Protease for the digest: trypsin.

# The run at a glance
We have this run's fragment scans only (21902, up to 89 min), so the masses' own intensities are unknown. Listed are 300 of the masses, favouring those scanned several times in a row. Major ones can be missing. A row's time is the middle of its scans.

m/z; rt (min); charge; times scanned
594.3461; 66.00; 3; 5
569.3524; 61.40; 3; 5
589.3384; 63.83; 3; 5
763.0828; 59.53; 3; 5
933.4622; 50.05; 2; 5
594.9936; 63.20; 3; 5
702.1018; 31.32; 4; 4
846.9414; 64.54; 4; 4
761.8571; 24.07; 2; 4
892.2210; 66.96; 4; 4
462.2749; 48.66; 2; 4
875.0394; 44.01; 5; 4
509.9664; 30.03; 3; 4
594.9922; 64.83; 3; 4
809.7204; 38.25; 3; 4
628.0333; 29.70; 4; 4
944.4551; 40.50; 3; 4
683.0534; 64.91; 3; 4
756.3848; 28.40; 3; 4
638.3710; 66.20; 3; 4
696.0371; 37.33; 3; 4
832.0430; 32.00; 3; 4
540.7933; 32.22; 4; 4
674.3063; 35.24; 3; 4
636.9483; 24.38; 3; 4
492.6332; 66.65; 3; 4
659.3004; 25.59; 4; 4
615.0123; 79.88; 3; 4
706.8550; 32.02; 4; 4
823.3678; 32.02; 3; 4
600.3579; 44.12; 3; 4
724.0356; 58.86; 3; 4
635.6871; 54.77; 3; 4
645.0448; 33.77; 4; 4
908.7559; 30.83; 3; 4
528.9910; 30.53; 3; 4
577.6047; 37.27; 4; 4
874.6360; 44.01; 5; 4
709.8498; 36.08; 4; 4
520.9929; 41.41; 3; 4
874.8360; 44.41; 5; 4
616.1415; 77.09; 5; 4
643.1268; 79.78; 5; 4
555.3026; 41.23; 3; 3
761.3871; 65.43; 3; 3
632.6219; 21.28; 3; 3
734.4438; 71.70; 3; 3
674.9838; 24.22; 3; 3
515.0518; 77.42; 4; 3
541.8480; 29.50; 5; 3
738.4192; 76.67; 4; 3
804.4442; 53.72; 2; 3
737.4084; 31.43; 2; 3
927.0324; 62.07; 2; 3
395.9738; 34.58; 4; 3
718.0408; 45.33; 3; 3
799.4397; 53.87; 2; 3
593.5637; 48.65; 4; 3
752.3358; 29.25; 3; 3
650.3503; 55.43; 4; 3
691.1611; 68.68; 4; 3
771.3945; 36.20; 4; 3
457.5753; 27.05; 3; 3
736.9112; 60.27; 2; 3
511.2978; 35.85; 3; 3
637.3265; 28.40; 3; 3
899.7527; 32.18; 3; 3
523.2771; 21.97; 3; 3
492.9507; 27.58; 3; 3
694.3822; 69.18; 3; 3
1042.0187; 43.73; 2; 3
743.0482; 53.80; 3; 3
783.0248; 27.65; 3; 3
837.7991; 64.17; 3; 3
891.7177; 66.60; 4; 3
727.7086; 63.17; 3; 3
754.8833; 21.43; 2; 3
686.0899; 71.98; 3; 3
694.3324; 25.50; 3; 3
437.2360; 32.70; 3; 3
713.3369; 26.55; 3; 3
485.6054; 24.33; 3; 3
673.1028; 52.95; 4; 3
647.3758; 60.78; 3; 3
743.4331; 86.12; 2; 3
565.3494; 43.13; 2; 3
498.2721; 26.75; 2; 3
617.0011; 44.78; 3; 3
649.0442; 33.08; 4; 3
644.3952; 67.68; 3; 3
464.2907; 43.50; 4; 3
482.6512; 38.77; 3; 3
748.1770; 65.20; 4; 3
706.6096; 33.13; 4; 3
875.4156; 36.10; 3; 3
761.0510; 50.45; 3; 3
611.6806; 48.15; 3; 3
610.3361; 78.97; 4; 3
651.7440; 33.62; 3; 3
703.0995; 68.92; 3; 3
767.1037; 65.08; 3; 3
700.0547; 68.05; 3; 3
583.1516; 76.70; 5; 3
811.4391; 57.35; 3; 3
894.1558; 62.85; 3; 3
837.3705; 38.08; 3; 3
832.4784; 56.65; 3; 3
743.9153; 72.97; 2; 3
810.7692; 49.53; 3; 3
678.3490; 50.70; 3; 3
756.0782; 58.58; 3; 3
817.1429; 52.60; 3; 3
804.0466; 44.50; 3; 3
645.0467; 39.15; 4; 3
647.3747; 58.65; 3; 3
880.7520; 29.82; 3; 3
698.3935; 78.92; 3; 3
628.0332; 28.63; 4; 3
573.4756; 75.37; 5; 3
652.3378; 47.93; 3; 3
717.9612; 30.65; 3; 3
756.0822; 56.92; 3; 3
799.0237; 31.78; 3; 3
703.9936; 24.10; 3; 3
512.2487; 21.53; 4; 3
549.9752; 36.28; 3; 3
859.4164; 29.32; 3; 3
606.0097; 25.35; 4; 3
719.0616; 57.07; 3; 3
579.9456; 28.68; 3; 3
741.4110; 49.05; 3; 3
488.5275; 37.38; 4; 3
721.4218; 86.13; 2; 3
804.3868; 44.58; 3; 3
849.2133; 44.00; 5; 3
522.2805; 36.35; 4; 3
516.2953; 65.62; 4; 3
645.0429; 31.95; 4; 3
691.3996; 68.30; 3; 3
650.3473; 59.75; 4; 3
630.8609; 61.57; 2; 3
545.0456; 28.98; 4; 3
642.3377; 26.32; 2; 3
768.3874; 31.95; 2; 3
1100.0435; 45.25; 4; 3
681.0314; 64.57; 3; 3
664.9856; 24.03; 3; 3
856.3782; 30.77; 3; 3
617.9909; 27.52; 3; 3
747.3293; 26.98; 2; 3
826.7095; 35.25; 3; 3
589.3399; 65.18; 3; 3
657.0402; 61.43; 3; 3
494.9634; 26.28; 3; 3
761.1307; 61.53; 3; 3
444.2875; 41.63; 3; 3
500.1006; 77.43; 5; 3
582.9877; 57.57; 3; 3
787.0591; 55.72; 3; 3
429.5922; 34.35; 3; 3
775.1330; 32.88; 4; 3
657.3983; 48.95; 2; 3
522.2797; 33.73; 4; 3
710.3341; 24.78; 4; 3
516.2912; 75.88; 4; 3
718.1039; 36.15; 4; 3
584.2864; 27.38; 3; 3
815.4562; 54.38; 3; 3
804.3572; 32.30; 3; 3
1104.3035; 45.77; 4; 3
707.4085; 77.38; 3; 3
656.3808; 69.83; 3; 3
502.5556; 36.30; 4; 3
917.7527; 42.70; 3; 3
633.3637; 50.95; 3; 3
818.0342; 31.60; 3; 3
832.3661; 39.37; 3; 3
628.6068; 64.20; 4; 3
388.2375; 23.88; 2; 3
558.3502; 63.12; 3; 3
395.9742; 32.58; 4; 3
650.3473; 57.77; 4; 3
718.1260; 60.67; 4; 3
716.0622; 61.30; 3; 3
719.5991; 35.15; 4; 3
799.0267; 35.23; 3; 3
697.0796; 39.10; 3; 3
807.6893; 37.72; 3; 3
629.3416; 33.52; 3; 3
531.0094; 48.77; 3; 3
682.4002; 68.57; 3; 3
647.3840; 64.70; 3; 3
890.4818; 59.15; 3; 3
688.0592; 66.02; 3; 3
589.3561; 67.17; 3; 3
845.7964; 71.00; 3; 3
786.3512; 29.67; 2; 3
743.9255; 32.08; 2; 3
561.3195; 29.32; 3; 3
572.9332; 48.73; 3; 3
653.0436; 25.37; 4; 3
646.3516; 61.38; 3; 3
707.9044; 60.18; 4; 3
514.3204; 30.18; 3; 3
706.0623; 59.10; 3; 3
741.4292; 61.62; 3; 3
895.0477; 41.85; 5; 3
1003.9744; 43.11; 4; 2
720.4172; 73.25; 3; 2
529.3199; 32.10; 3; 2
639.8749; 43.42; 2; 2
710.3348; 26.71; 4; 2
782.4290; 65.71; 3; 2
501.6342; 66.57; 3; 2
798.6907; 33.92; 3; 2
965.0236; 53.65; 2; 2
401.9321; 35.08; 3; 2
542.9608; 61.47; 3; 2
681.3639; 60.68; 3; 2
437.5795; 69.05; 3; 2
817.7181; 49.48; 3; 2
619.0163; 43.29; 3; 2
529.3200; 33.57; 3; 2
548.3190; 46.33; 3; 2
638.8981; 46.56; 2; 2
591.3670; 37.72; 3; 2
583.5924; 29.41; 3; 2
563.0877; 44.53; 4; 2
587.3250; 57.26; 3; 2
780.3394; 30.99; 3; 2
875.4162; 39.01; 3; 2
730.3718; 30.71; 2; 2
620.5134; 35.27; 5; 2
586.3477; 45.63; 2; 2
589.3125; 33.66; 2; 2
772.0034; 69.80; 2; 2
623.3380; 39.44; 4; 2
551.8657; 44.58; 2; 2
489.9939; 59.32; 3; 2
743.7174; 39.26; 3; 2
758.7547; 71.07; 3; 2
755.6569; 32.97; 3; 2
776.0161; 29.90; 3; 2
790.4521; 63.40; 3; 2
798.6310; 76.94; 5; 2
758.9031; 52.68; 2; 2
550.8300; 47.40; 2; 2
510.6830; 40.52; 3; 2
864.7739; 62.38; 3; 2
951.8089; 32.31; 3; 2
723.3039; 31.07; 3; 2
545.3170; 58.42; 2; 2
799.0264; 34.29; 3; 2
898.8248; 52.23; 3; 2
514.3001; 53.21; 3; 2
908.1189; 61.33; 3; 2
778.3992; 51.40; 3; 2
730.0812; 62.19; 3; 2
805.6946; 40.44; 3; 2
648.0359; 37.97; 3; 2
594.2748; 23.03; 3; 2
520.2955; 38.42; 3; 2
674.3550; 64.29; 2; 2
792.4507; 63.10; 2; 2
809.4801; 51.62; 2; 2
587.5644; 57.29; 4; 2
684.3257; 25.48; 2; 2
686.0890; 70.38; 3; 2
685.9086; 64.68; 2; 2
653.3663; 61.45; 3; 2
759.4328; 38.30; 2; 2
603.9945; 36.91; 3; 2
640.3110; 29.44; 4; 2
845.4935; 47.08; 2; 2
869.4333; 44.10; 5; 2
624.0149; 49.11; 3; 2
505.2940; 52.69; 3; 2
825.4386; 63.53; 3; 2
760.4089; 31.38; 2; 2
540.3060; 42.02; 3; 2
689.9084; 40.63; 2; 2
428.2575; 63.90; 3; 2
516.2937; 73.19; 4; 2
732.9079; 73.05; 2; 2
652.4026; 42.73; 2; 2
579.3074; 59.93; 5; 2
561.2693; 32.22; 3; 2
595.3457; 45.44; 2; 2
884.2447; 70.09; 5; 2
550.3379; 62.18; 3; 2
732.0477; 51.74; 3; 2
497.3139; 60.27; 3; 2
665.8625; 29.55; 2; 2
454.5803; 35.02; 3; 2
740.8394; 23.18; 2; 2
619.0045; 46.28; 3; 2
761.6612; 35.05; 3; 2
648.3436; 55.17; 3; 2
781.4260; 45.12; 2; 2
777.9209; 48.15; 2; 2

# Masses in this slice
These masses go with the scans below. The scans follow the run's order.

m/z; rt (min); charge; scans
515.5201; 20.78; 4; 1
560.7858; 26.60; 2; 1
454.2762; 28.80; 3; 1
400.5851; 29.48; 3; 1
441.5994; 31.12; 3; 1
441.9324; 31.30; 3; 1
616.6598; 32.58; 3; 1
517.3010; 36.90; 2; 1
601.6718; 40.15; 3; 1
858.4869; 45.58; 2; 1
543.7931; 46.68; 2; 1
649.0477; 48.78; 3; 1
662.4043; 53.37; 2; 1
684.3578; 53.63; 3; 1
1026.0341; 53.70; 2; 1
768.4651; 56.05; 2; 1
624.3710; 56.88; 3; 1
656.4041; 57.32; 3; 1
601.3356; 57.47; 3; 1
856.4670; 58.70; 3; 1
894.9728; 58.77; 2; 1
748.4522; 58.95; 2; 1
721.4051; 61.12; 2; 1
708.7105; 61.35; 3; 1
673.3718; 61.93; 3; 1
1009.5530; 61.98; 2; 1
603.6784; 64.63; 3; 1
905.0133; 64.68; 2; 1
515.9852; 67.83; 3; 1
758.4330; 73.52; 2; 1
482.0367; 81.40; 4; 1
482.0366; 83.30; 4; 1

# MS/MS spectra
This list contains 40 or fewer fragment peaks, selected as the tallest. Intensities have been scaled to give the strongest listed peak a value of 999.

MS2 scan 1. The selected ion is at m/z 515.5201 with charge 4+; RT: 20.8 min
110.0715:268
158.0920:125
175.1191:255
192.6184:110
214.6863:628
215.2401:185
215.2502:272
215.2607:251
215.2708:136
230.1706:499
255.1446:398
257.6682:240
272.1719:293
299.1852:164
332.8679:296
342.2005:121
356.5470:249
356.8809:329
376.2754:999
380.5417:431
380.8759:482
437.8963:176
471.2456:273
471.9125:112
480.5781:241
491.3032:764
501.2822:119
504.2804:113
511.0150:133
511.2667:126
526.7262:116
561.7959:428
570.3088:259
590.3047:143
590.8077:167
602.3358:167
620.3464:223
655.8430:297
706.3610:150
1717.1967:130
Ions assigned: 376.2754 [y1 +K(+229.16)]; 491.3032 [y2 +D]; 620.3464 [y3 +E]; 257.6682 [b2^2+ +(+229.16)-QR]; 299.1852 [b5^3+ +QPR]; 342.2005 [b6^3+ +E]; 570.3088 [b7^2+ +D]; 380.5417 [b7^3+]; 655.8430 [b9^2+ +GN]; 480.5781 [b10^3+ +E]; 602.3358 [y3-H2O]; 504.2804 [b6-NH3^2+]; 561.7959 [b7-NH3^2+]; 590.3047 [b8-NH3^2+]; 511.0150 [p-H2O^4+]; 511.2667 [p-NH3^4+]; 230.1706 [intact tag]; 380.8759 [b7^3+ 13C]; 590.8077 [b8-NH3^2+ 13C]
What it could be:
* (+229.16)-QRQPREDGNEEDK(+229.16), probability 95%

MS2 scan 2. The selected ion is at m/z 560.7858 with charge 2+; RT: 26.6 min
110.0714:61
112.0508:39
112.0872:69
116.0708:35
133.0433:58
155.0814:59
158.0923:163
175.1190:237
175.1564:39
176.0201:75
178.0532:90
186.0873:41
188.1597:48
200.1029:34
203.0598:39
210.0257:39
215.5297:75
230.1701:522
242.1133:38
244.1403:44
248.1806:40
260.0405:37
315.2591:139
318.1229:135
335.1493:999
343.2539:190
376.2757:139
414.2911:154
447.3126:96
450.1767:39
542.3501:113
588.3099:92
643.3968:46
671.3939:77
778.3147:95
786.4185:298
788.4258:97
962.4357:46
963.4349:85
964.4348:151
Ions assigned: 175.1190 [y1 +R]; 335.1493 [y2 +C(+57.02)]; 450.1767 [y3 +D]; 778.3147 [y6 +AQE]; 343.2539 [b1 +(+229.16)-I]; 414.2911 [b2 +A]; 542.3501 [b3 +Q]; 671.3939 [b4 +E]; 786.4185 [b5 +D]; 158.0923 [y1-NH3]; 318.1229 [y2-NH3]; 315.2591 [a1]; 643.3968 [a4]; 200.1029 [int AQ]; 112.0872 [Imm-R-NH3]; 133.0433 [Imm-C(cam)]; 230.1701 [intact tag]
What it could be:
* (+229.16)-IAQEDC(+57.02)R, probability 99%

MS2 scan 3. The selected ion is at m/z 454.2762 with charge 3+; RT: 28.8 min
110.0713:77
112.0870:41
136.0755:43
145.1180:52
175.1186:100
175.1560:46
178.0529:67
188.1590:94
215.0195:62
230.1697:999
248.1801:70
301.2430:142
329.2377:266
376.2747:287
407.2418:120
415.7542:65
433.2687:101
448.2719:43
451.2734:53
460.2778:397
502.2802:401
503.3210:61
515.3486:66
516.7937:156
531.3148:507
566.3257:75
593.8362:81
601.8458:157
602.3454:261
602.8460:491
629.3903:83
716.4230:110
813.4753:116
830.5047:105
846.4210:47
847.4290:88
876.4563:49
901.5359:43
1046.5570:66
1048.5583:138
Ions assigned: 376.2747 [y1 +K(+229.16)]; 830.5047 [y5]; 415.7542 [y5^2+]; 901.5359 [y6 +A]; 451.2734 [y6^2+]; 516.7937 [y7^2+ +M]; 329.2377 [b1 +(+229.16)-V]; 460.2778 [b2 +M]; 531.3148 [b3 +A]; 515.3486 [y2-NH3]; 629.3903 [y3-NH3]; 716.4230 [y4-NH3]; 813.4753 [y5-NH3]; 407.2418 [y5-NH3^2+]; 301.2430 [a1]; 503.3210 [a3]; 448.2719 [p-H2O^3+]; 112.0870 [Imm-R-NH3]; 230.1697 [intact tag]
What it could be:
* (+229.16)-VMAPSNRK(+229.16), probability 99%

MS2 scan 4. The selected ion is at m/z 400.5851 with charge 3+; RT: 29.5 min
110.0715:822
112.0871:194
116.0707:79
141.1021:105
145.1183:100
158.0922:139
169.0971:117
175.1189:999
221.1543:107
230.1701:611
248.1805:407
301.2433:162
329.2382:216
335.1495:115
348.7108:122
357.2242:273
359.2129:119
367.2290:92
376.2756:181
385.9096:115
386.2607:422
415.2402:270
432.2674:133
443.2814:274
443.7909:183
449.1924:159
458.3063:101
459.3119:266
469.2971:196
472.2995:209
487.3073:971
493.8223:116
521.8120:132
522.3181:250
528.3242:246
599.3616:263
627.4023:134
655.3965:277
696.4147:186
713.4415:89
Ions assigned: 175.1189 [y1 +R]; 432.2674 [y3 +TR]; 713.4415 [y6 +PAI]; 357.2242 [y6^2+]; 329.2382 [b1 +(+229.16)-V]; 386.2607 [b2 +G]; 487.3073 [b3 +T]; 655.3965 [b5 +PA]; 158.0922 [y1-NH3]; 415.2402 [y3-NH3]; 528.3242 [y4-NH3]; 599.3616 [y5-NH3]; 696.4147 [y6-NH3]; 348.7108 [y6-NH3^2+]; 469.2971 [b3-H2O]; 301.2433 [a1]; 459.3119 [a3]; 627.4023 [a5]; 141.1021 [int PA-CO]; 169.0971 [int PA]; 112.0871 [Imm-R-NH3]; 230.1701 [intact tag]
What it could be:
* (+229.16)-VGTPAITRR, probability 99%

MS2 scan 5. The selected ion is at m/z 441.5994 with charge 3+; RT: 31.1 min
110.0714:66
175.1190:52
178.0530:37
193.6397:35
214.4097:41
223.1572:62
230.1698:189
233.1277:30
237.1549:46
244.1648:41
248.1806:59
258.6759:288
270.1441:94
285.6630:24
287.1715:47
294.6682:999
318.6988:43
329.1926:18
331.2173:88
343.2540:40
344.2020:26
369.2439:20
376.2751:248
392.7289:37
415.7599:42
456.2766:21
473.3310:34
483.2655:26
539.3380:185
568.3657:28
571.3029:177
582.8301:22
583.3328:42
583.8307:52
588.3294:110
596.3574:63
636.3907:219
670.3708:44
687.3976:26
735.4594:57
Ions assigned: 376.2751 [y1 +K(+229.16)]; 539.3380 [y2 +Y]; 636.3907 [y3 +P]; 318.6988 [y3^2+]; 735.4594 [y4 +V]; 193.6397 [b1^2+ +(+229.16)-R]; 237.1549 [b2^2+ +S]; 588.3294 [b3 +D]; 294.6682 [b3^2+]; 687.3976 [b4 +V]; 344.2020 [b4^2+]; 392.7289 [b5^2+ +P]; 456.2766 [b2-NH3]; 571.3029 [b3-NH3]; 285.6630 [b3-H2O^2+]; 670.3708 [b4-NH3]; 230.1698 [intact tag]
What it could be:
* (+229.16)-RSDVPYK(+229.16), probability 99%

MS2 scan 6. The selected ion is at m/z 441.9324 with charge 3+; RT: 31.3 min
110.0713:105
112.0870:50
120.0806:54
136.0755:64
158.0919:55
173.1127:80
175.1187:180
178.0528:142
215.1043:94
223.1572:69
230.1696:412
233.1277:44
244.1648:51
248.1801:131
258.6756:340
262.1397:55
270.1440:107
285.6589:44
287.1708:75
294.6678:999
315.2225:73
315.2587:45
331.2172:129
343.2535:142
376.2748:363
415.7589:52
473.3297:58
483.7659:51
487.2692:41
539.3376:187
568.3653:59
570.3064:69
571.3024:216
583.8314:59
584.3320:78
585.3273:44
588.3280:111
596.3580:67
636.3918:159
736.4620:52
Ions assigned: 376.2748 [y1 +K(+229.16)]; 539.3376 [y2 +Y]; 636.3918 [y3 +P]; 588.3280 [b3 +(+229.16)-RSD]; 294.6678 [b3^2+]; 571.3024 [b3-NH3]; 215.1043 [int DV]; 112.0870 [Imm-R-NH3]; 136.0755 [Imm-Y]; 230.1696 [intact tag]
What it could be:
* (+229.16)-RSDVPYK(+229.16) picked at isotope +1, probability 90%

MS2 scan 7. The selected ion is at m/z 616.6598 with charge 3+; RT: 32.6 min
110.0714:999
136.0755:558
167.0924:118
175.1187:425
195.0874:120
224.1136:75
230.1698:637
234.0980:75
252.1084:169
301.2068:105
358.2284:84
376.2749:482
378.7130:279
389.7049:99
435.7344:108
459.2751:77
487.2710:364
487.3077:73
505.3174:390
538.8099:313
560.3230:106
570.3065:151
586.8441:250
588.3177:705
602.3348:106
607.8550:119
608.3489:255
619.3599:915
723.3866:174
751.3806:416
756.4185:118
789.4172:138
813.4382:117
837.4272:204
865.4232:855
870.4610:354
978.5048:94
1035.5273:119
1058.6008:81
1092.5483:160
Ions assigned: 376.2749 [y1 +K(+229.16)]; 505.3174 [y2 +E]; 619.3599 [y3 +N]; 756.4185 [y4 +H]; 378.7130 [y4^2+]; 813.4382 [y5 +G]; 870.4610 [y6 +G]; 435.7344 [y6^2+]; 301.2068 [b1 +(+229.16)-A]; 358.2284 [b2 +G]; 487.2710 [b3 +E]; 588.3177 [b4 +T]; 751.3806 [b5 +Y]; 865.4232 [b6 +N]; 978.5048 [b7 +I]; 1035.5273 [b8 +G]; 1092.5483 [b9 +G]; 487.3077 [y2-H2O]; 602.3348 [y3-NH3]; 570.3065 [b4-H2O]; 459.2751 [a3]; 560.3230 [a4]; 723.3866 [a5]; 837.4272 [a6]; 167.0924 [int GH-CO]; 195.0874 [int GH]; 224.1136 [int HN-CO]; 252.1084 [int HN]; 110.0714 [Imm-H]; 136.0755 [Imm-Y]; 230.1698 [intact tag]
What it could be:
* (+229.16)-AGETYNIGGHNEK(+229.16), probability 99%

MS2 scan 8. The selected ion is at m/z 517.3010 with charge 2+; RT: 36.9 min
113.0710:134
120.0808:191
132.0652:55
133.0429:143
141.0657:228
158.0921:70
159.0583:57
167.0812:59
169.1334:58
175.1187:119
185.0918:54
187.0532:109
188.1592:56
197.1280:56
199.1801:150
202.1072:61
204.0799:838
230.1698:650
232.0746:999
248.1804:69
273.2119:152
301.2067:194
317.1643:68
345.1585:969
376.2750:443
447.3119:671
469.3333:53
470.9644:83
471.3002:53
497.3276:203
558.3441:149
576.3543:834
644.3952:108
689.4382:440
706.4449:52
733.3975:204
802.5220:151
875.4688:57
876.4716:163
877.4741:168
Ions assigned: 175.1187 [y1 +R]; 733.3975 [y6]; 301.2067 [b1 +(+229.16)-A]; 497.3276 [b3 +PV]; 644.3952 [b4 +F]; 158.0921 [y1-NH3]; 273.2119 [a1]; 469.3333 [a3]; 120.0808 [Imm-F]; 230.1698 [intact tag]
What it could be:
* (+229.16)-APVFQSR, probability 90%

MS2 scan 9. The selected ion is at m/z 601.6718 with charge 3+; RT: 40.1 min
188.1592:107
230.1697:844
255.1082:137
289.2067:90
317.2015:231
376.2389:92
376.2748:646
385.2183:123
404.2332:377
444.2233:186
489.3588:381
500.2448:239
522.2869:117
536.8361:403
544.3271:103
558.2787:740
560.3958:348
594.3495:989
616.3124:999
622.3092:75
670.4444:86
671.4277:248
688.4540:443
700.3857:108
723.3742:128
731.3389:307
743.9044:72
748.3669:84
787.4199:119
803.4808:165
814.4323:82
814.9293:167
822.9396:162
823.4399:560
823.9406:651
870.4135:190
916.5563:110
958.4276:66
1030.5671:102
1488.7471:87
Ions assigned: 376.2748 [y1 +K(+229.16)]; 489.3588 [y2 +L]; 560.3958 [y3 +A]; 688.4540 [y4 +Q]; 803.4808 [y5 +D]; 916.5563 [y6 +L]; 536.8361 [y7^2+ +R]; 594.3495 [y8^2+ +D]; 700.3857 [y10^2+ +PD]; 743.9044 [y11^2+ +S]; 317.2015 [b1 +(+229.16)-S]; 404.2332 [b2 +S]; 616.3124 [b4 +PD]; 731.3389 [b5 +D]; 444.2233 [b6^2+ +R]; 558.2787 [b8^2+ +LD]; 622.3092 [b9^2+ +Q]; 670.4444 [y4-H2O]; 671.4277 [y4-NH3]; 870.4135 [b6-NH3]; 289.2067 [a1]; 376.2389 [a2]; 385.2183 [int DRL]; 500.2448 [int DDRL]; 230.1697 [intact tag]
What it could be:
* (+229.16)-SSPDDRLDQALK(+229.16), probability 99%

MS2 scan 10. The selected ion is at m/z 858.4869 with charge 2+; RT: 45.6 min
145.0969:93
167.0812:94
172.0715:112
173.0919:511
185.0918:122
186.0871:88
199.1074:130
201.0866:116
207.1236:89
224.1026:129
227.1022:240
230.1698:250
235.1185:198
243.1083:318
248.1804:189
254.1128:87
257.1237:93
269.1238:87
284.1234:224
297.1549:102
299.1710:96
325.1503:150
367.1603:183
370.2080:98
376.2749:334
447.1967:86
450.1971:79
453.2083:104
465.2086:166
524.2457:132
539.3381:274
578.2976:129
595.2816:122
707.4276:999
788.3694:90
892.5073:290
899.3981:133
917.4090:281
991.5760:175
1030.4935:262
Ions assigned: 376.2749 [y1 +K(+229.16)]; 539.3381 [y2 +Y]; 707.4276 [y4 +PA]; 892.5073 [y6 +GQ]; 991.5760 [y7 +V]; 172.0715 [b2 +NG]; 243.1083 [b3 +A]; 453.2083 [b5-NH3]; 524.2457 [b6-NH3]; 595.2816 [b7-NH3]; 257.1237 [int NAA]; 297.1549 [int QPA]; 299.1710 [int ALN]; 370.2080 [int ALNA]; 230.1698 [intact tag]
What it could be:
* NGALNAAIVGQPAYK(+229.16), probability 99%

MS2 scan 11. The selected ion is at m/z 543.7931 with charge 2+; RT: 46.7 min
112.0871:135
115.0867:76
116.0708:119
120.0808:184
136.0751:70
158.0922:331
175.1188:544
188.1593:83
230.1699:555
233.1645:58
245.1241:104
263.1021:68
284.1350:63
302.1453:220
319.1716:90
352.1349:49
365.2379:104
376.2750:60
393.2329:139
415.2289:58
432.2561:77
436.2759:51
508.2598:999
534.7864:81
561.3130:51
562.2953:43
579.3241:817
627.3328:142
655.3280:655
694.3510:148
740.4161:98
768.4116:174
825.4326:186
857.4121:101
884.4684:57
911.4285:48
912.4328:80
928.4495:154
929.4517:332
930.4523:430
Ions assigned: 175.1188 [y1 +R]; 319.1716 [y3 +GS]; 432.2561 [y4 +I]; 579.3241 [y5 +F]; 694.3510 [y6 +D]; 393.2329 [b1 +(+229.16)-Y]; 508.2598 [b2 +D]; 655.3280 [b3 +F]; 768.4116 [b4 +I]; 825.4326 [b5 +G]; 158.0922 [y1-NH3]; 245.1241 [y2-NH3]; 302.1453 [y3-NH3]; 415.2289 [y4-NH3]; 561.3130 [y5-H2O]; 562.2953 [y5-NH3]; 365.2379 [a1]; 627.3328 [a3]; 740.4161 [a4]; 534.7864 [p-H2O^2+]; 263.1021 [int DF]; 112.0871 [Imm-R-NH3]; 120.0808 [Imm-F]; 136.0751 [Imm-Y]; 230.1699 [intact tag]
What it could be:
* (+229.16)-YDFIGSR, probability 99%

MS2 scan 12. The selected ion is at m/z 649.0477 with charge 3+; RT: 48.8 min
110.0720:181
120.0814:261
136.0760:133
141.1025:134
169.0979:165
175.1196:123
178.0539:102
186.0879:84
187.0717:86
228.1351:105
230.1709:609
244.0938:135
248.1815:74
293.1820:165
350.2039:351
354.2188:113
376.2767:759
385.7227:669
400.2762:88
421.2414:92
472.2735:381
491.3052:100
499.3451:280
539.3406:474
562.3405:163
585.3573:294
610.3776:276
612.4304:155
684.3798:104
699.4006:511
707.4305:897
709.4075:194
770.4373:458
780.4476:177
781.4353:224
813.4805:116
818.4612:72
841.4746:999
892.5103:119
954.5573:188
Relative to scan 10, this peptide measures about 229.16 Da heavier. Shared peaks include scan 10's y1, y2, y4 and y6. Shifted by that mass: that scan's b3 to 472.2735.
Ions assigned: 376.2767 [y1 +K(+229.16)]; 539.3406 [y2 +Y]; 610.3776 [y3 +A]; 707.4305 [y4 +P]; 354.2188 [y4^2+]; 892.5103 [y6 +GQ]; 472.2735 [b3 +(+229.16)-NGA]; 585.3573 [b4 +L]; 699.4006 [b5 +N]; 770.4373 [b6 +A]; 841.4746 [b7 +A]; 954.5573 [b8 +I]; 818.4612 [y5-NH3]; 813.4805 [a7]; 141.1025 [int PA-CO]; 169.0979 [int PA]; 186.0879 [int NA]; 228.1351 [int LN]; 136.0760 [Imm-Y]; 230.1709 [intact tag]
What it could be:
* (+229.16)-NGALNAAIVGQPAYK(+229.16), probability 99%

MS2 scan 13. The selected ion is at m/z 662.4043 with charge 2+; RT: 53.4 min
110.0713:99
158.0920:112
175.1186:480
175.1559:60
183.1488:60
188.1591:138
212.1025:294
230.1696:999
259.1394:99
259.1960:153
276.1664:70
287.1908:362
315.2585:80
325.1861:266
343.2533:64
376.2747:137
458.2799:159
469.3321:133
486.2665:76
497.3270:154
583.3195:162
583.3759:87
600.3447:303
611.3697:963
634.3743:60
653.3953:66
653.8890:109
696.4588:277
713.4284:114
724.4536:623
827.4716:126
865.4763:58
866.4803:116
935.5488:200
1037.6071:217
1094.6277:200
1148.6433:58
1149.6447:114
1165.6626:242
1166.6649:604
Ions assigned: 175.1186 [y1 +R]; 276.1664 [y2 +T]; 600.3447 [y5 +PNL]; 713.4284 [y6 +L]; 827.4716 [y7 +N]; 1037.6071 [y9 +PL]; 287.1908 [b1 +(+229.16)-G]; 497.3270 [b3 +PL]; 611.3697 [b4 +N]; 724.4536 [b5 +L]; 935.5488 [b7 +PN]; 158.0920 [y1-NH3]; 259.1394 [y2-NH3]; 486.2665 [y4-NH3]; 583.3195 [y5-NH3]; 259.1960 [a1]; 469.3321 [a3]; 583.3759 [a4]; 696.4588 [a5]; 653.3953 [p-H2O^2+]; 653.8890 [p-NH3^2+]; 212.1025 [int PN]; 325.1861 [int PLN]; 230.1696 [intact tag]
What it could be:
* (+229.16)-GPLNLPNLTR, probability 90%

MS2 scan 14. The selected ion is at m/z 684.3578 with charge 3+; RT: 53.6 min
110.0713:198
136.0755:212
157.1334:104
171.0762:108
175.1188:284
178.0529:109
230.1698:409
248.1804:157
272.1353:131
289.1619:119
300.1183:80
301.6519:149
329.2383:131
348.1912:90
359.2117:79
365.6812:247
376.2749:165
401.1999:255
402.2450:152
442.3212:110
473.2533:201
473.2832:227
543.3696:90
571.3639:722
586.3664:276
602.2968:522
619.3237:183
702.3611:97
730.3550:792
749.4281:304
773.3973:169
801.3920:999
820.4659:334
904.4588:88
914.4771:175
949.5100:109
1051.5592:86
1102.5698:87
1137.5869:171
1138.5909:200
Ions assigned: 175.1188 [y1 +R]; 289.1619 [y2 +N]; 402.2450 [y3 +L]; 473.2832 [y4 +A]; 586.3664 [y5 +I]; 749.4281 [y6 +Y]; 820.4659 [y7 +A]; 949.5100 [y8 +E]; 1137.5869 [y10 +ST]; 359.2117 [b1 +(+229.16)-E]; 473.2533 [b3 +GG]; 602.2968 [b4 +E]; 730.3550 [b5 +Q]; 801.3920 [b6 +A]; 914.4771 [b7 +I]; 272.1353 [y2-NH3]; 702.3611 [a5]; 773.3973 [a6]; 348.1912 [int AYI]; 136.0755 [Imm-Y]; 230.1698 [intact tag]; 1138.5909 [y10 13C]
What it could be:
* (+229.16)-EGGEQAISTEAYIALNR, probability 99%

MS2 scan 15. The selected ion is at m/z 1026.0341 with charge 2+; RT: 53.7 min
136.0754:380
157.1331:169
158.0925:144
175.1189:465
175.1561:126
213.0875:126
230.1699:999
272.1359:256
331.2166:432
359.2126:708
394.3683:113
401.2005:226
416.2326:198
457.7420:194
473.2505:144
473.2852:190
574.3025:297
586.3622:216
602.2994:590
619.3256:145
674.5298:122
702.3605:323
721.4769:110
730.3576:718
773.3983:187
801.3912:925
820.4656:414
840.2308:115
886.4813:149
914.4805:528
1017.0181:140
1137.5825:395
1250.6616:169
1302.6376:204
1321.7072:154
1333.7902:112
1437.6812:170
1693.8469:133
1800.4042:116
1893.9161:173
The same neutral mass as scan 14, at another charge and at about the same time. Shared peaks include that scan's b5, b6, b7, y1, y4, y5, y7 and y10.
Ions assigned: 175.1189 [y1 +R]; 473.2852 [y4 +ALN]; 586.3622 [y5 +I]; 820.4656 [y7 +AY]; 1137.5825 [y10 +STE]; 1250.6616 [y11 +I]; 1321.7072 [y12 +A]; 359.2126 [b1 +(+229.16)-E]; 416.2326 [b2 +G]; 473.2505 [b3 +G]; 602.2994 [b4 +E]; 730.3576 [b5 +Q]; 801.3912 [b6 +A]; 914.4805 [b7 +I]; 1302.6376 [b11]; 158.0925 [y1-NH3]; 272.1359 [y2-NH3]; 331.2166 [a1]; 574.3025 [a4]; 702.3605 [a5]; 773.3983 [a6]; 886.4813 [a7]; 1017.0181 [p-H2O^2+]; 136.0754 [Imm-Y]; 230.1699 [intact tag]
What it could be:
* (+229.16)-EGGEQAISTEAYIALNR, probability 99%

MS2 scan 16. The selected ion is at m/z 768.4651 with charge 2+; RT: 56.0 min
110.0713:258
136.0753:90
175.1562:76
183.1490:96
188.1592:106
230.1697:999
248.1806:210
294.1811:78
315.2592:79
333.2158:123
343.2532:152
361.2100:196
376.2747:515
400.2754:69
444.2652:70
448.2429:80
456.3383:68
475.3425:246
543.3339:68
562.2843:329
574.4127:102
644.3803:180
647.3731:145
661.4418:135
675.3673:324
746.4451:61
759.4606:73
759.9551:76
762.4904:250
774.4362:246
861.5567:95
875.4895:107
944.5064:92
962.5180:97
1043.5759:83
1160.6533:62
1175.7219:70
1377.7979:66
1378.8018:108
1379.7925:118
Ions assigned: 376.2747 [y1 +K(+229.16)]; 475.3425 [y2 +V]; 574.4127 [y3 +V]; 661.4418 [y4 +S]; 762.4904 [y5 +T]; 861.5567 [y6 +V]; 1175.7219 [y9 +SNL]; 361.2100 [b1 +(+229.16)-M]; 448.2429 [b2 +S]; 562.2843 [b3 +N]; 675.3673 [b4 +L]; 774.4362 [b5 +V]; 875.4895 [b6 +T]; 962.5180 [b7 +S]; 1160.6533 [b9 +VV]; 944.5064 [b7-H2O]; 1043.5759 [b8-H2O]; 333.2158 [a1]; 647.3731 [a4]; 746.4451 [a5]; 759.4606 [p-H2O^2+]; 759.9551 [p-NH3^2+]; 230.1697 [intact tag]
What it could be:
* (+229.16)-MSNLVTSVVK(+229.16), probability 99%

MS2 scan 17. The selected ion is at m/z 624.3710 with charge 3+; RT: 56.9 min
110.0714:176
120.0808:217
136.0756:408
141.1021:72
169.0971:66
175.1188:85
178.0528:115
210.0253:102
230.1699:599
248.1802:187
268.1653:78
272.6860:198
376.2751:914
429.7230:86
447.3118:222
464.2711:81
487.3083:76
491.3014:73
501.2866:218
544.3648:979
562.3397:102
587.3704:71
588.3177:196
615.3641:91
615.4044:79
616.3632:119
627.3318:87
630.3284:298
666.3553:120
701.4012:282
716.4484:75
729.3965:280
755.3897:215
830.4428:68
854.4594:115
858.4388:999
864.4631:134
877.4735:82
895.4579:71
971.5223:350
Ions assigned: 376.2751 [y1 +K(+229.16)]; 447.3118 [y2 +A]; 544.3648 [y3 +P]; 272.6860 [y3^2+]; 615.4044 [y4 +A]; 716.4484 [y5 +T]; 501.2866 [b3 +(+229.16)-VGD]; 630.3284 [b4 +E]; 729.3965 [b5 +V]; 858.4388 [b6 +E]; 971.5223 [b7 +I]; 701.4012 [a5]; 830.4428 [a6]; 141.1021 [int AP-CO]; 169.0971 [int AP]; 230.1699 [intact tag]
What it could be:
* (+229.16)-VGDEVEILATAPAK(+229.16), probability 90%

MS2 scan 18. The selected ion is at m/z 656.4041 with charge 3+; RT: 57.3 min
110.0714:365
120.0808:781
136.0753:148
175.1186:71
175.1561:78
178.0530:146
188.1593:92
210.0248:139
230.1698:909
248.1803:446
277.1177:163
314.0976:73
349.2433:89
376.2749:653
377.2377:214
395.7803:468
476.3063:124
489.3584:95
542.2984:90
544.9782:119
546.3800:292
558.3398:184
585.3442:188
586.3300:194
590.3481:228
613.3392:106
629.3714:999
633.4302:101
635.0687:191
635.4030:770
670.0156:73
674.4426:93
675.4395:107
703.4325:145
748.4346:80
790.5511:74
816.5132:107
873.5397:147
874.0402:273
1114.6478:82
Ions assigned: 376.2749 [y1 +K(+229.16)]; 790.5511 [y3 +GK(+229.16)]; 395.7803 [y3^2+]; 377.2377 [b1 +(+229.16)-F]; 476.3063 [b2 +V]; 590.3481 [b3 +N]; 703.4325 [b4 +I]; 816.5132 [b5 +L]; 349.2433 [a1]; 675.4395 [a4]; 635.0687 [p-CH4SO^3+]; 120.0808 [Imm-F]; 230.1698 [intact tag]
What it could be:
* (+229.16)-FVNILM(+15.99)VDGK(+229.16)K(+229.16), probability 99%

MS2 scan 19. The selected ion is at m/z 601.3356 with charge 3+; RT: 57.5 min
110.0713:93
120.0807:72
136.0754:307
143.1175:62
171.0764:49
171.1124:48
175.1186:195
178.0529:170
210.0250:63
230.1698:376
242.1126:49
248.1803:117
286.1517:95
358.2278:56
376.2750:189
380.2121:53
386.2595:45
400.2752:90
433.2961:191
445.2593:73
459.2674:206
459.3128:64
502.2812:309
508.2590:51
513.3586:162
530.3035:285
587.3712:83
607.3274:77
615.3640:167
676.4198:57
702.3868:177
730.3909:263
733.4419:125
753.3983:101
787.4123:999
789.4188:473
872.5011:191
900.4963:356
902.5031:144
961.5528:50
Ions assigned: 175.1186 [y1 +R]; 459.2674 [y4 +GVQ]; 530.3035 [y5 +A]; 702.3868 [y7 +TA]; 789.4188 [y8 +S]; 902.5031 [y9 +L]; 358.2278 [b2 +(+229.16)-GA]; 445.2593 [b3 +S]; 502.2812 [b4 +G]; 615.3640 [b5 +I]; 730.3909 [b6 +D]; 787.4123 [b7 +G]; 900.4963 [b8 +L]; 286.1517 [y2-NH3]; 587.3712 [a5]; 872.5011 [a8]; 143.1175 [int GI-CO]; 171.1124 [int GI]; 230.1698 [intact tag]
What it could be:
* (+229.16)-GASGIDGLLSTAAGVQR, probability 98%

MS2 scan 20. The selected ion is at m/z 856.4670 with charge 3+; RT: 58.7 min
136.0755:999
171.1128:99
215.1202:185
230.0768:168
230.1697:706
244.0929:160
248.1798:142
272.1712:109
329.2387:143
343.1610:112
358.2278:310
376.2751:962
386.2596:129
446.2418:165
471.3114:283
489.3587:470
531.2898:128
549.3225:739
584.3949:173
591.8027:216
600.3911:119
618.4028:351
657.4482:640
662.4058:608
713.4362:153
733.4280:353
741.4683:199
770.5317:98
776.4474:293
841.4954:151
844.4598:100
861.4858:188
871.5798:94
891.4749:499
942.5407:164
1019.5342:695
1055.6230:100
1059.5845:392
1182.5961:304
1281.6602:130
Ions assigned: 376.2751 [y1 +K(+229.16)]; 489.3587 [y2 +L]; 618.4028 [y3 +E]; 733.4280 [y4 +D]; 861.4858 [y5 +Q]; 1059.5845 [y7 +PT]; 329.2387 [b1 +(+229.16)-V]; 386.2596 [b2 +G]; 549.3225 [b3 +Y]; 662.4058 [b4 +I]; 776.4474 [b5 +N]; 891.4749 [b6 +D]; 1019.5342 [b7 +Q]; 1182.5961 [b8 +Y]; 1281.6602 [b9 +V]; 600.3911 [y3-H2O]; 844.4598 [y5-NH3]; 230.0768 [int ND]; 244.0929 [int DQ]; 343.1610 [int IND]; 136.0755 [Imm-Y]; 230.1697 [intact tag]
What it could be:
* (+229.16)-VGYINDQYVLNPTQDELK(+229.16), probability 99%
Probably mixed in: (+229.16)-QLLEQTLPAIK(+229.16) [z=2] - 471.3114 [b2]; 584.3949 [b3]; 657.4482 [y4]; 713.4362 [b4]; 770.5317 [y5]; 841.4954 [b5]; 871.5798 [y6]; 942.5407 [b6]; 1055.6230 [b7]

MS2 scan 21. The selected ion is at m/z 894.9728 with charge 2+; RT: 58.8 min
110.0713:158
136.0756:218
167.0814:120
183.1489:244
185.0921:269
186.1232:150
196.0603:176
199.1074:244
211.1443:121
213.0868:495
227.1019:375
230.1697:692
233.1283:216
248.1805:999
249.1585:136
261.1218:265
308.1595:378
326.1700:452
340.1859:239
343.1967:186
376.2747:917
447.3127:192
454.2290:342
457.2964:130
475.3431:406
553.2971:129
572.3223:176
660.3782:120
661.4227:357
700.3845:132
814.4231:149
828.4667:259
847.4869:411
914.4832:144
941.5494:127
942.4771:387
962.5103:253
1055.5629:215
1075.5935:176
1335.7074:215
Ions assigned: 376.2747 [y1 +K(+229.16)]; 475.3431 [y2 +V]; 661.4227 [y3 +W]; 847.4869 [y5 +GE]; 962.5103 [y6 +D]; 1075.5935 [y7 +I]; 1335.7074 [y9 +PY]; 213.0868 [b2 +DP]; 326.1700 [b3 +I]; 454.2290 [b4 +Q]; 308.1595 [b3-H2O]; 185.0921 [a2]; 183.1489 [int PI-CO]; 211.1443 [int PI]; 233.1283 [int PY-CO]; 261.1218 [int PY]; 136.0756 [Imm-Y]; 230.1697 [intact tag]
What it could be:
* DPIQPYIDGEWVK(+229.16), probability 99%

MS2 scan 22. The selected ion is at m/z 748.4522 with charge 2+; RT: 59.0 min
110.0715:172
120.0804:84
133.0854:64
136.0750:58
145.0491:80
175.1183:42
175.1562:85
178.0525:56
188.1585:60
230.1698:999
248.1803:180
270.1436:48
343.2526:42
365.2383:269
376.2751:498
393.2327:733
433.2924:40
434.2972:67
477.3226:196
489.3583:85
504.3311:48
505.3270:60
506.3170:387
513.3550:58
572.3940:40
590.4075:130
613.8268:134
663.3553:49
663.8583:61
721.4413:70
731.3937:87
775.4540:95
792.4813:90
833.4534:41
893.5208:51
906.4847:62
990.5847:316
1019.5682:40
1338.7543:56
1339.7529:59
Ions assigned: 376.2751 [y1 +K(+229.16)]; 477.3226 [y2 +T]; 590.4075 [y3 +L]; 721.4413 [y4 +M]; 792.4813 [y5 +A]; 990.5847 [y7 +PT]; 393.2327 [b1 +(+229.16)-Y]; 506.3170 [b2 +L]; 775.4540 [b5 +PTA]; 906.4847 [b6 +M]; 1019.5682 [b7 +L]; 572.3940 [y3-H2O]; 365.2383 [a1]; 270.1436 [int PTA]; 136.0750 [Imm-Y]; 230.1698 [intact tag]
What it could be:
* (+229.16)-YLPTAMLTK(+229.16), probability 99%

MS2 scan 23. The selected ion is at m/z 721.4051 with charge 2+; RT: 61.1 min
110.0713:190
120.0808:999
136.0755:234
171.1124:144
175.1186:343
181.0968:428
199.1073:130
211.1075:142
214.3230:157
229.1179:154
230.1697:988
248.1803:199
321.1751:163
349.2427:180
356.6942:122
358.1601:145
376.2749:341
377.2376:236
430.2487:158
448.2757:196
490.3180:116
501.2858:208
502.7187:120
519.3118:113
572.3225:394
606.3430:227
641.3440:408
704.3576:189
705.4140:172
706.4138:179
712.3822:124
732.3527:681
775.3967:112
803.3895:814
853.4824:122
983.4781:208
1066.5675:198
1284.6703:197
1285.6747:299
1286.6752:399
Ions assigned: 175.1186 [y1 +R]; 377.2376 [b1 +(+229.16)-F]; 448.2757 [b2 +A]; 519.3118 [b3 +A]; 606.3430 [b4 +S]; 705.4140 [b5 +V]; 349.2427 [a1]; 120.0808 [Imm-F]; 230.1697 [intact tag]
What it could be:
* (+229.16)-FAASVFTNLSR, probability 99%

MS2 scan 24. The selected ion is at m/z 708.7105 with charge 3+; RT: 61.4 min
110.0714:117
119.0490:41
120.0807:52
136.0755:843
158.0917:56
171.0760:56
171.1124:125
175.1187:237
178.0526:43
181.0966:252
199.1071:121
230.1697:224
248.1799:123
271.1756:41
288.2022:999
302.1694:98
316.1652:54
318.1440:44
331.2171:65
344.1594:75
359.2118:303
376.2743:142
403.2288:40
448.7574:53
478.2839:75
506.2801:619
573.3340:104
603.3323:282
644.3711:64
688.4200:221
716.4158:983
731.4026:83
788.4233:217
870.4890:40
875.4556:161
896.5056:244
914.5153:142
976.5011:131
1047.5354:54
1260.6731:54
Ions assigned: 175.1187 [y1 +R]; 288.2022 [y2 +L]; 403.2288 [y3 +D]; 573.3340 [y5 +GL]; 644.3711 [y6 +A]; 731.4026 [y7 +S]; 788.4233 [y8 +G]; 875.4556 [y9 +S]; 976.5011 [y10 +T]; 1047.5354 [y11 +A]; 359.2118 [b1 +(+229.16)-E]; 506.2801 [b2 +F]; 603.3323 [b3 +P]; 716.4158 [b4 +L]; 914.5153 [b6 +PT]; 158.0917 [y1-NH3]; 271.1756 [y2-NH3]; 896.5056 [b6-H2O]; 331.2171 [a1]; 478.2839 [a2]; 688.4200 [a4]; 171.1124 [int GL]; 181.0966 [int PT-H2O]; 199.1071 [int PT]; 120.0807 [Imm-F]; 136.0755 [Imm-Y]; 230.1697 [intact tag]
What it could be:
* (+229.16)-EFPLPTYATSGSAGLDLR, probability 99%

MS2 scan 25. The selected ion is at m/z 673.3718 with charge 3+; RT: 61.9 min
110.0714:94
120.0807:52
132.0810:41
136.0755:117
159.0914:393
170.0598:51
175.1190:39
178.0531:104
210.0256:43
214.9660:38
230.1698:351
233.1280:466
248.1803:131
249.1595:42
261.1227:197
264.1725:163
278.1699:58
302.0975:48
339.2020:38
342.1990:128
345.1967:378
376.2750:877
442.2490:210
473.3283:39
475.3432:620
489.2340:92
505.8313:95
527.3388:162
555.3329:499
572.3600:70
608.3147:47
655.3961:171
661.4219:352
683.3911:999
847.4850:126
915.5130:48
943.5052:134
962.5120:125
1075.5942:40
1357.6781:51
Against scan 21, this peptide measures about 229.16 Da heavier. Recurring here: that scan's y1, y2, y3, y5, y6 and y7. Shifted by that mass: scan 21's b2 to 442.2490, b3 to 555.3329, b4 to 683.3911.
Ions assigned: 376.2750 [y1 +K(+229.16)]; 475.3432 [y2 +V]; 661.4219 [y3 +W]; 847.4850 [y5 +GE]; 962.5120 [y6 +D]; 1075.5942 [y7 +I]; 345.1967 [b1 +(+229.16)-D]; 442.2490 [b2 +P]; 555.3329 [b3 +I]; 683.3911 [b4 +Q]; 943.5052 [b6 +PY]; 1357.6781 [b10]; 527.3388 [a3]; 655.3961 [a4]; 915.5130 [a6]; 233.1280 [int PY-CO]; 261.1227 [int PY]; 302.0975 [int DGE]; 339.2020 [int PIQ]; 489.2340 [int PYID]; 136.0755 [Imm-Y]; 159.0914 [Imm-W]; 230.1698 [intact tag]
What it could be:
* (+229.16)-DPIQPYIDGEWVK(+229.16), probability 99%

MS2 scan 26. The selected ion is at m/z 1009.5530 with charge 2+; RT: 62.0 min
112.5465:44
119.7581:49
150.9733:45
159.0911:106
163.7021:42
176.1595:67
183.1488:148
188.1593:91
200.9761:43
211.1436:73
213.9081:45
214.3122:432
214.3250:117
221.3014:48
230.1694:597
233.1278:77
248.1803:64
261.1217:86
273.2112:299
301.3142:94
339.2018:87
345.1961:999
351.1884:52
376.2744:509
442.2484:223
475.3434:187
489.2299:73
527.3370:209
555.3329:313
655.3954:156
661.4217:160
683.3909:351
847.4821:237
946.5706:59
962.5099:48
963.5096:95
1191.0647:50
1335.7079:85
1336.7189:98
The same neutral mass as scan 25, at another charge and at about the same time. Recurring here: scan 25's b2, b3, b4, y1, y2, y3, y5 and y6.
Ions assigned: 376.2744 [y1 +K(+229.16)]; 475.3434 [y2 +V]; 661.4217 [y3 +W]; 847.4821 [y5 +GE]; 962.5099 [y6 +D]; 1335.7079 [y9 +PYI]; 345.1961 [b1 +(+229.16)-D]; 442.2484 [b2 +P]; 555.3329 [b3 +I]; 683.3909 [b4 +Q]; 527.3370 [a3]; 655.3954 [a4]; 183.1488 [int PI-CO]; 211.1436 [int PI]; 233.1278 [int PY-CO]; 261.1217 [int PY]; 339.2018 [int PIQ]; 489.2299 [int PYID]; 159.0911 [Imm-W]; 230.1694 [intact tag]; 1336.7189 [y9 13C]
What it could be:
* (+229.16)-DPIQPYIDGEWVK(+229.16), probability 99%

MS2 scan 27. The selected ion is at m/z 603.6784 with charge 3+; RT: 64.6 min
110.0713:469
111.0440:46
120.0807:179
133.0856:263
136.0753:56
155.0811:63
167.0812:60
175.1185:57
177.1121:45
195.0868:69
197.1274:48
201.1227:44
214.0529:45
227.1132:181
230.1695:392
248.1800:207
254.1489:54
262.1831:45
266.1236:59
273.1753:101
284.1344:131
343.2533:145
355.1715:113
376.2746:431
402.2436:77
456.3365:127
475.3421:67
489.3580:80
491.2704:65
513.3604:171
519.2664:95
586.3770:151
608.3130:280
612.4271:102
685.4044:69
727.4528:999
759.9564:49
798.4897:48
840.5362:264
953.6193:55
Ions assigned: 227.1132 [y2 +HA]; 284.1344 [y3 +G]; 355.1715 [y4 +A]; 608.3130 [y7 +PGV]; 343.2533 [b1 +(+229.16)-L]; 456.3365 [b2 +I]; 513.3604 [b3 +G]; 612.4271 [b4 +V]; 727.4528 [b5 +D]; 840.5362 [b6 +I]; 953.6193 [b7 +L]; 266.1236 [y3-H2O]; 155.0811 [int PG]; 195.0868 [int GH]; 254.1489 [int PGV]; 519.2664 [int PGVAGH]; 110.0713 [Imm-H]; 230.1695 [intact tag]
What it could be:
* (+229.16)-LIGVDILTM(+15.99)PGVAGHA, probability 99%

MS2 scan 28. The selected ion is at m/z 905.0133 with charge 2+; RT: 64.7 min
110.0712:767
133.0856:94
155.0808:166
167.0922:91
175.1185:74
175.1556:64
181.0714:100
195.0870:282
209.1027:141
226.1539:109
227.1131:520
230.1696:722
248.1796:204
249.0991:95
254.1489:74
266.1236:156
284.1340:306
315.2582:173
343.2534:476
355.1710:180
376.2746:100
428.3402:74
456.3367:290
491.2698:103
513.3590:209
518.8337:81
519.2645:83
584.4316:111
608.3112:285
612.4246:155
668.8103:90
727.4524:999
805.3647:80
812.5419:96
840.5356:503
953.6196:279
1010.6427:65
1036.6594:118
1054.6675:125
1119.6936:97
Same neutral mass as scan 27, in a different charge state and at about the same time. The peaks in common include that scan's b4, b5, b6, b7, y2, y3, y4 and y7.
Ions assigned: 227.1131 [y2 +HA]; 284.1340 [y3 +G]; 355.1710 [y4 +A]; 608.3112 [y7 +PGV]; 343.2534 [b1 +(+229.16)-L]; 456.3367 [b2 +I]; 513.3590 [b3 +G]; 612.4246 [b4 +V]; 727.4524 [b5 +D]; 840.5356 [b6 +I]; 953.6196 [b7 +L]; 1054.6675 [b8 +T]; 209.1027 [y2-H2O]; 266.1236 [y3-H2O]; 1036.6594 [b8-H2O]; 315.2582 [a1]; 428.3402 [a2]; 584.4316 [a4]; 812.5419 [a6]; 155.0808 [int PG]; 167.0922 [int GH-CO]; 195.0870 [int GH]; 254.1489 [int PGV]; 519.2645 [int PGVAGH]; 110.0712 [Imm-H]; 230.1696 [intact tag]
What it could be:
* (+229.16)-LIGVDILTM(+15.99)PGVAGHA, probability 99%

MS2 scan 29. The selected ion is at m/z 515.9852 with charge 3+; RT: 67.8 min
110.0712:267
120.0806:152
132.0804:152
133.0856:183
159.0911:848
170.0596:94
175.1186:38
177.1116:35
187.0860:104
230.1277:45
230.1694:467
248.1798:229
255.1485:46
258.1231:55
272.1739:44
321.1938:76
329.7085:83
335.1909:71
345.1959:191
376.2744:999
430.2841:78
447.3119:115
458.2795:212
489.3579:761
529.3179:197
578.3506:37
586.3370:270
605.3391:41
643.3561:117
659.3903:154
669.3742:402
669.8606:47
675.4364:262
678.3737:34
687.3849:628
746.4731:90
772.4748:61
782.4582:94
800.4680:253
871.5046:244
Ions assigned: 376.2744 [y1 +K(+229.16)]; 489.3579 [y2 +L]; 675.4364 [y3 +W]; 746.4731 [y4 +A]; 430.2841 [y5^2+ +L]; 345.1959 [b1 +(+229.16)-D]; 458.2795 [b2 +I]; 529.3179 [b3 +A]; 586.3370 [b4 +G]; 687.3849 [b5 +T]; 800.4680 [b6 +L]; 871.5046 [b7 +A]; 329.7085 [y3-NH3^2+]; 669.3742 [b5-H2O]; 782.4582 [b6-H2O]; 659.3903 [a5]; 772.4748 [a6]; 230.1277 [int AW-CO]; 258.1231 [int AW]; 159.0911 [Imm-W]; 230.1694 [intact tag]
What it could be:
* (+229.16)-DIAGTLAWLK(+229.16), probability 99%

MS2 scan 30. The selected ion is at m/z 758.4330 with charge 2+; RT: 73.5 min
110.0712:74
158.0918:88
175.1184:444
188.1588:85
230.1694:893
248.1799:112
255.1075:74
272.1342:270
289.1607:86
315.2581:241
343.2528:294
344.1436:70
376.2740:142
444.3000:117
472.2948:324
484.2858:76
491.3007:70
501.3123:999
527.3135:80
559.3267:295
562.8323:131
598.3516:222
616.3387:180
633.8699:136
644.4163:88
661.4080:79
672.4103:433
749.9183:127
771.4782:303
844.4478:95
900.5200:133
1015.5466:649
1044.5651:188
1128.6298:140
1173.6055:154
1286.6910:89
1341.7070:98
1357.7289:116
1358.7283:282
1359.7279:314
Ions assigned: 175.1184 [y1 +R]; 289.1607 [y2 +N]; 501.3123 [y4 +LV]; 616.3387 [y5 +D]; 844.4478 [y7 +VE]; 1044.5651 [y9 +SL]; 1173.6055 [y10 +E]; 343.2528 [b1 +(+229.16)-L]; 472.2948 [b2 +E]; 559.3267 [b3 +S]; 672.4103 [b4 +L]; 771.4782 [b5 +V]; 900.5200 [b6 +E]; 1015.5466 [b7 +D]; 1128.6298 [b8 +L]; 158.0918 [y1-NH3]; 272.1342 [y2-NH3]; 484.2858 [y4-NH3]; 315.2581 [a1]; 444.3000 [a2]; 644.4163 [a4]; 749.9183 [p-NH3^2+]; 344.1436 [int VED]; 230.1694 [intact tag]
What it could be:
* (+229.16)-LESLVEDLVNR, probability 99%

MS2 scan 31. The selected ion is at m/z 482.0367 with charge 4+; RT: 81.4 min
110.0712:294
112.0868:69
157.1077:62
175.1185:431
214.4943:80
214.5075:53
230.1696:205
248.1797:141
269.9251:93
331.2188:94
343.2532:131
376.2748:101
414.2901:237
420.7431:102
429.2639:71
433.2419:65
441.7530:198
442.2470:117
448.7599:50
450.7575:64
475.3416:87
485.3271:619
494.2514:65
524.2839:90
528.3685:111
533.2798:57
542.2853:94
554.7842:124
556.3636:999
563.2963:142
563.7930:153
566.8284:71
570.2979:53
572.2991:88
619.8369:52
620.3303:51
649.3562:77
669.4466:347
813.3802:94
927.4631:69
Ions assigned: 175.1185 [y1 +R]; 331.2188 [y2 +R]; 450.7575 [y7^2+]; 572.2991 [y10^2+ +GAD]; 343.2532 [b1 +(+229.16)-L]; 414.2901 [b2 +A]; 485.3271 [b3 +A]; 556.3636 [b4 +A]; 669.4466 [b5 +L]; 157.1077 [y1-H2O]; 441.7530 [y7-H2O^2+]; 442.2470 [y7-NH3^2+]; 563.2963 [y10-H2O^2+]; 563.7930 [y10-NH3^2+]; 619.8369 [y11-H2O^2+]; 620.3303 [y11-NH3^2+]; 528.3685 [a4]; 112.0868 [Imm-R-NH3]; 230.1696 [intact tag]
What it could be:
* (+229.16)-LAAALIGADGQIRDRR, probability 98%

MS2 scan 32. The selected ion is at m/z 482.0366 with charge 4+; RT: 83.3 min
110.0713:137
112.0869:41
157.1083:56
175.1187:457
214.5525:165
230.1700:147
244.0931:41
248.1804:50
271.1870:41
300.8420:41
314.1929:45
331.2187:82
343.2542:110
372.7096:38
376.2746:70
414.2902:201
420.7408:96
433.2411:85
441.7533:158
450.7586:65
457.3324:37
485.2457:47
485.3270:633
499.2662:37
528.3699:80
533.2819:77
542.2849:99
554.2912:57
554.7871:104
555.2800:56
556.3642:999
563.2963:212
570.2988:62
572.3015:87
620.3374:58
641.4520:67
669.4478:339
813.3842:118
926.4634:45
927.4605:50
Same precursor as scan 31, but 2 min later. Shared peaks include that scan's b2, b3, b4, b5, y1, y2, y7^2+ and y10^2+.
Ions assigned: 175.1187 [y1 +R]; 331.2187 [y2 +R]; 450.7586 [y7^2+]; 300.8420 [y7^3+]; 572.3015 [y10^2+ +GAD]; 343.2542 [b1 +(+229.16)-L]; 414.2902 [b2 +A]; 485.3270 [b3 +A]; 556.3642 [b4 +A]; 669.4478 [b5 +L]; 157.1083 [y1-H2O]; 314.1929 [y2-NH3]; 441.7533 [y7-H2O^2+]; 499.2662 [y8-H2O^2+]; 563.2963 [y10-H2O^2+]; 457.3324 [a3]; 528.3699 [a4]; 641.4520 [a5]; 244.0931 [int GAD]; 112.0869 [Imm-R-NH3]; 230.1700 [intact tag]
What it could be:
* (+229.16)-LAAALIGADGQIRDRR, probability 98%

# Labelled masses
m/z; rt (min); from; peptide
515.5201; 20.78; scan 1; (+229.16)-QRQPREDGNEEDK(+229.16)
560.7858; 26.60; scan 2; (+229.16)-IAQEDC(+57.02)R
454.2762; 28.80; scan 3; (+229.16)-VMAPSNRK(+229.16)
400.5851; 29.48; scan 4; (+229.16)-VGTPAITRR
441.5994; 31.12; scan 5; (+229.16)-RSDVPYK(+229.16)
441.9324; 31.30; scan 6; (+229.16)-RSDVPYK(+229.16) picked at isotope +1
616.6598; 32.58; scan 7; (+229.16)-AGETYNIGGHNEK(+229.16)
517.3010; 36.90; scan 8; (+229.16)-APVFQSR
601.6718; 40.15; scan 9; (+229.16)-SSPDDRLDQALK(+229.16)
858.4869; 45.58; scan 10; NGALNAAIVGQPAYK(+229.16)
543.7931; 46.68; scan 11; (+229.16)-YDFIGSR
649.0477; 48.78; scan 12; (+229.16)-NGALNAAIVGQPAYK(+229.16)
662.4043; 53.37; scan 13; (+229.16)-GPLNLPNLTR
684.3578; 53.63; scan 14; (+229.16)-EGGEQAISTEAYIALNR
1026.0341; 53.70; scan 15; (+229.16)-EGGEQAISTEAYIALNR
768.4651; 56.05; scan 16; (+229.16)-MSNLVTSVVK(+229.16)
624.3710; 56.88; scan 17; (+229.16)-VGDEVEILATAPAK(+229.16)
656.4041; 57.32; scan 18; (+229.16)-FVNILM(+15.99)VDGK(+229.16)K(+229.16)
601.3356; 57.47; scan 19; (+229.16)-GASGIDGLLSTAAGVQR
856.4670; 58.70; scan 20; (+229.16)-VGYINDQYVLNPTQDELK(+229.16)
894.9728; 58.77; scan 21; DPIQPYIDGEWVK(+229.16)
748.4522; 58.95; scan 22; (+229.16)-YLPTAMLTK(+229.16)
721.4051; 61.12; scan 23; (+229.16)-FAASVFTNLSR
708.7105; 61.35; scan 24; (+229.16)-EFPLPTYATSGSAGLDLR
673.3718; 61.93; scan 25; (+229.16)-DPIQPYIDGEWVK(+229.16)
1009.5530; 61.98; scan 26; (+229.16)-DPIQPYIDGEWVK(+229.16)
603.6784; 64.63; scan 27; (+229.16)-LIGVDILTM(+15.99)PGVAGHA
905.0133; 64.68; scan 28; (+229.16)-LIGVDILTM(+15.99)PGVAGHA
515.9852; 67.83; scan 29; (+229.16)-DIAGTLAWLK(+229.16)
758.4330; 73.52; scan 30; (+229.16)-LESLVEDLVNR
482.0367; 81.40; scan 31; (+229.16)-LAAALIGADGQIRDRR
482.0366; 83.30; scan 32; (+229.16)-LAAALIGADGQIRDRR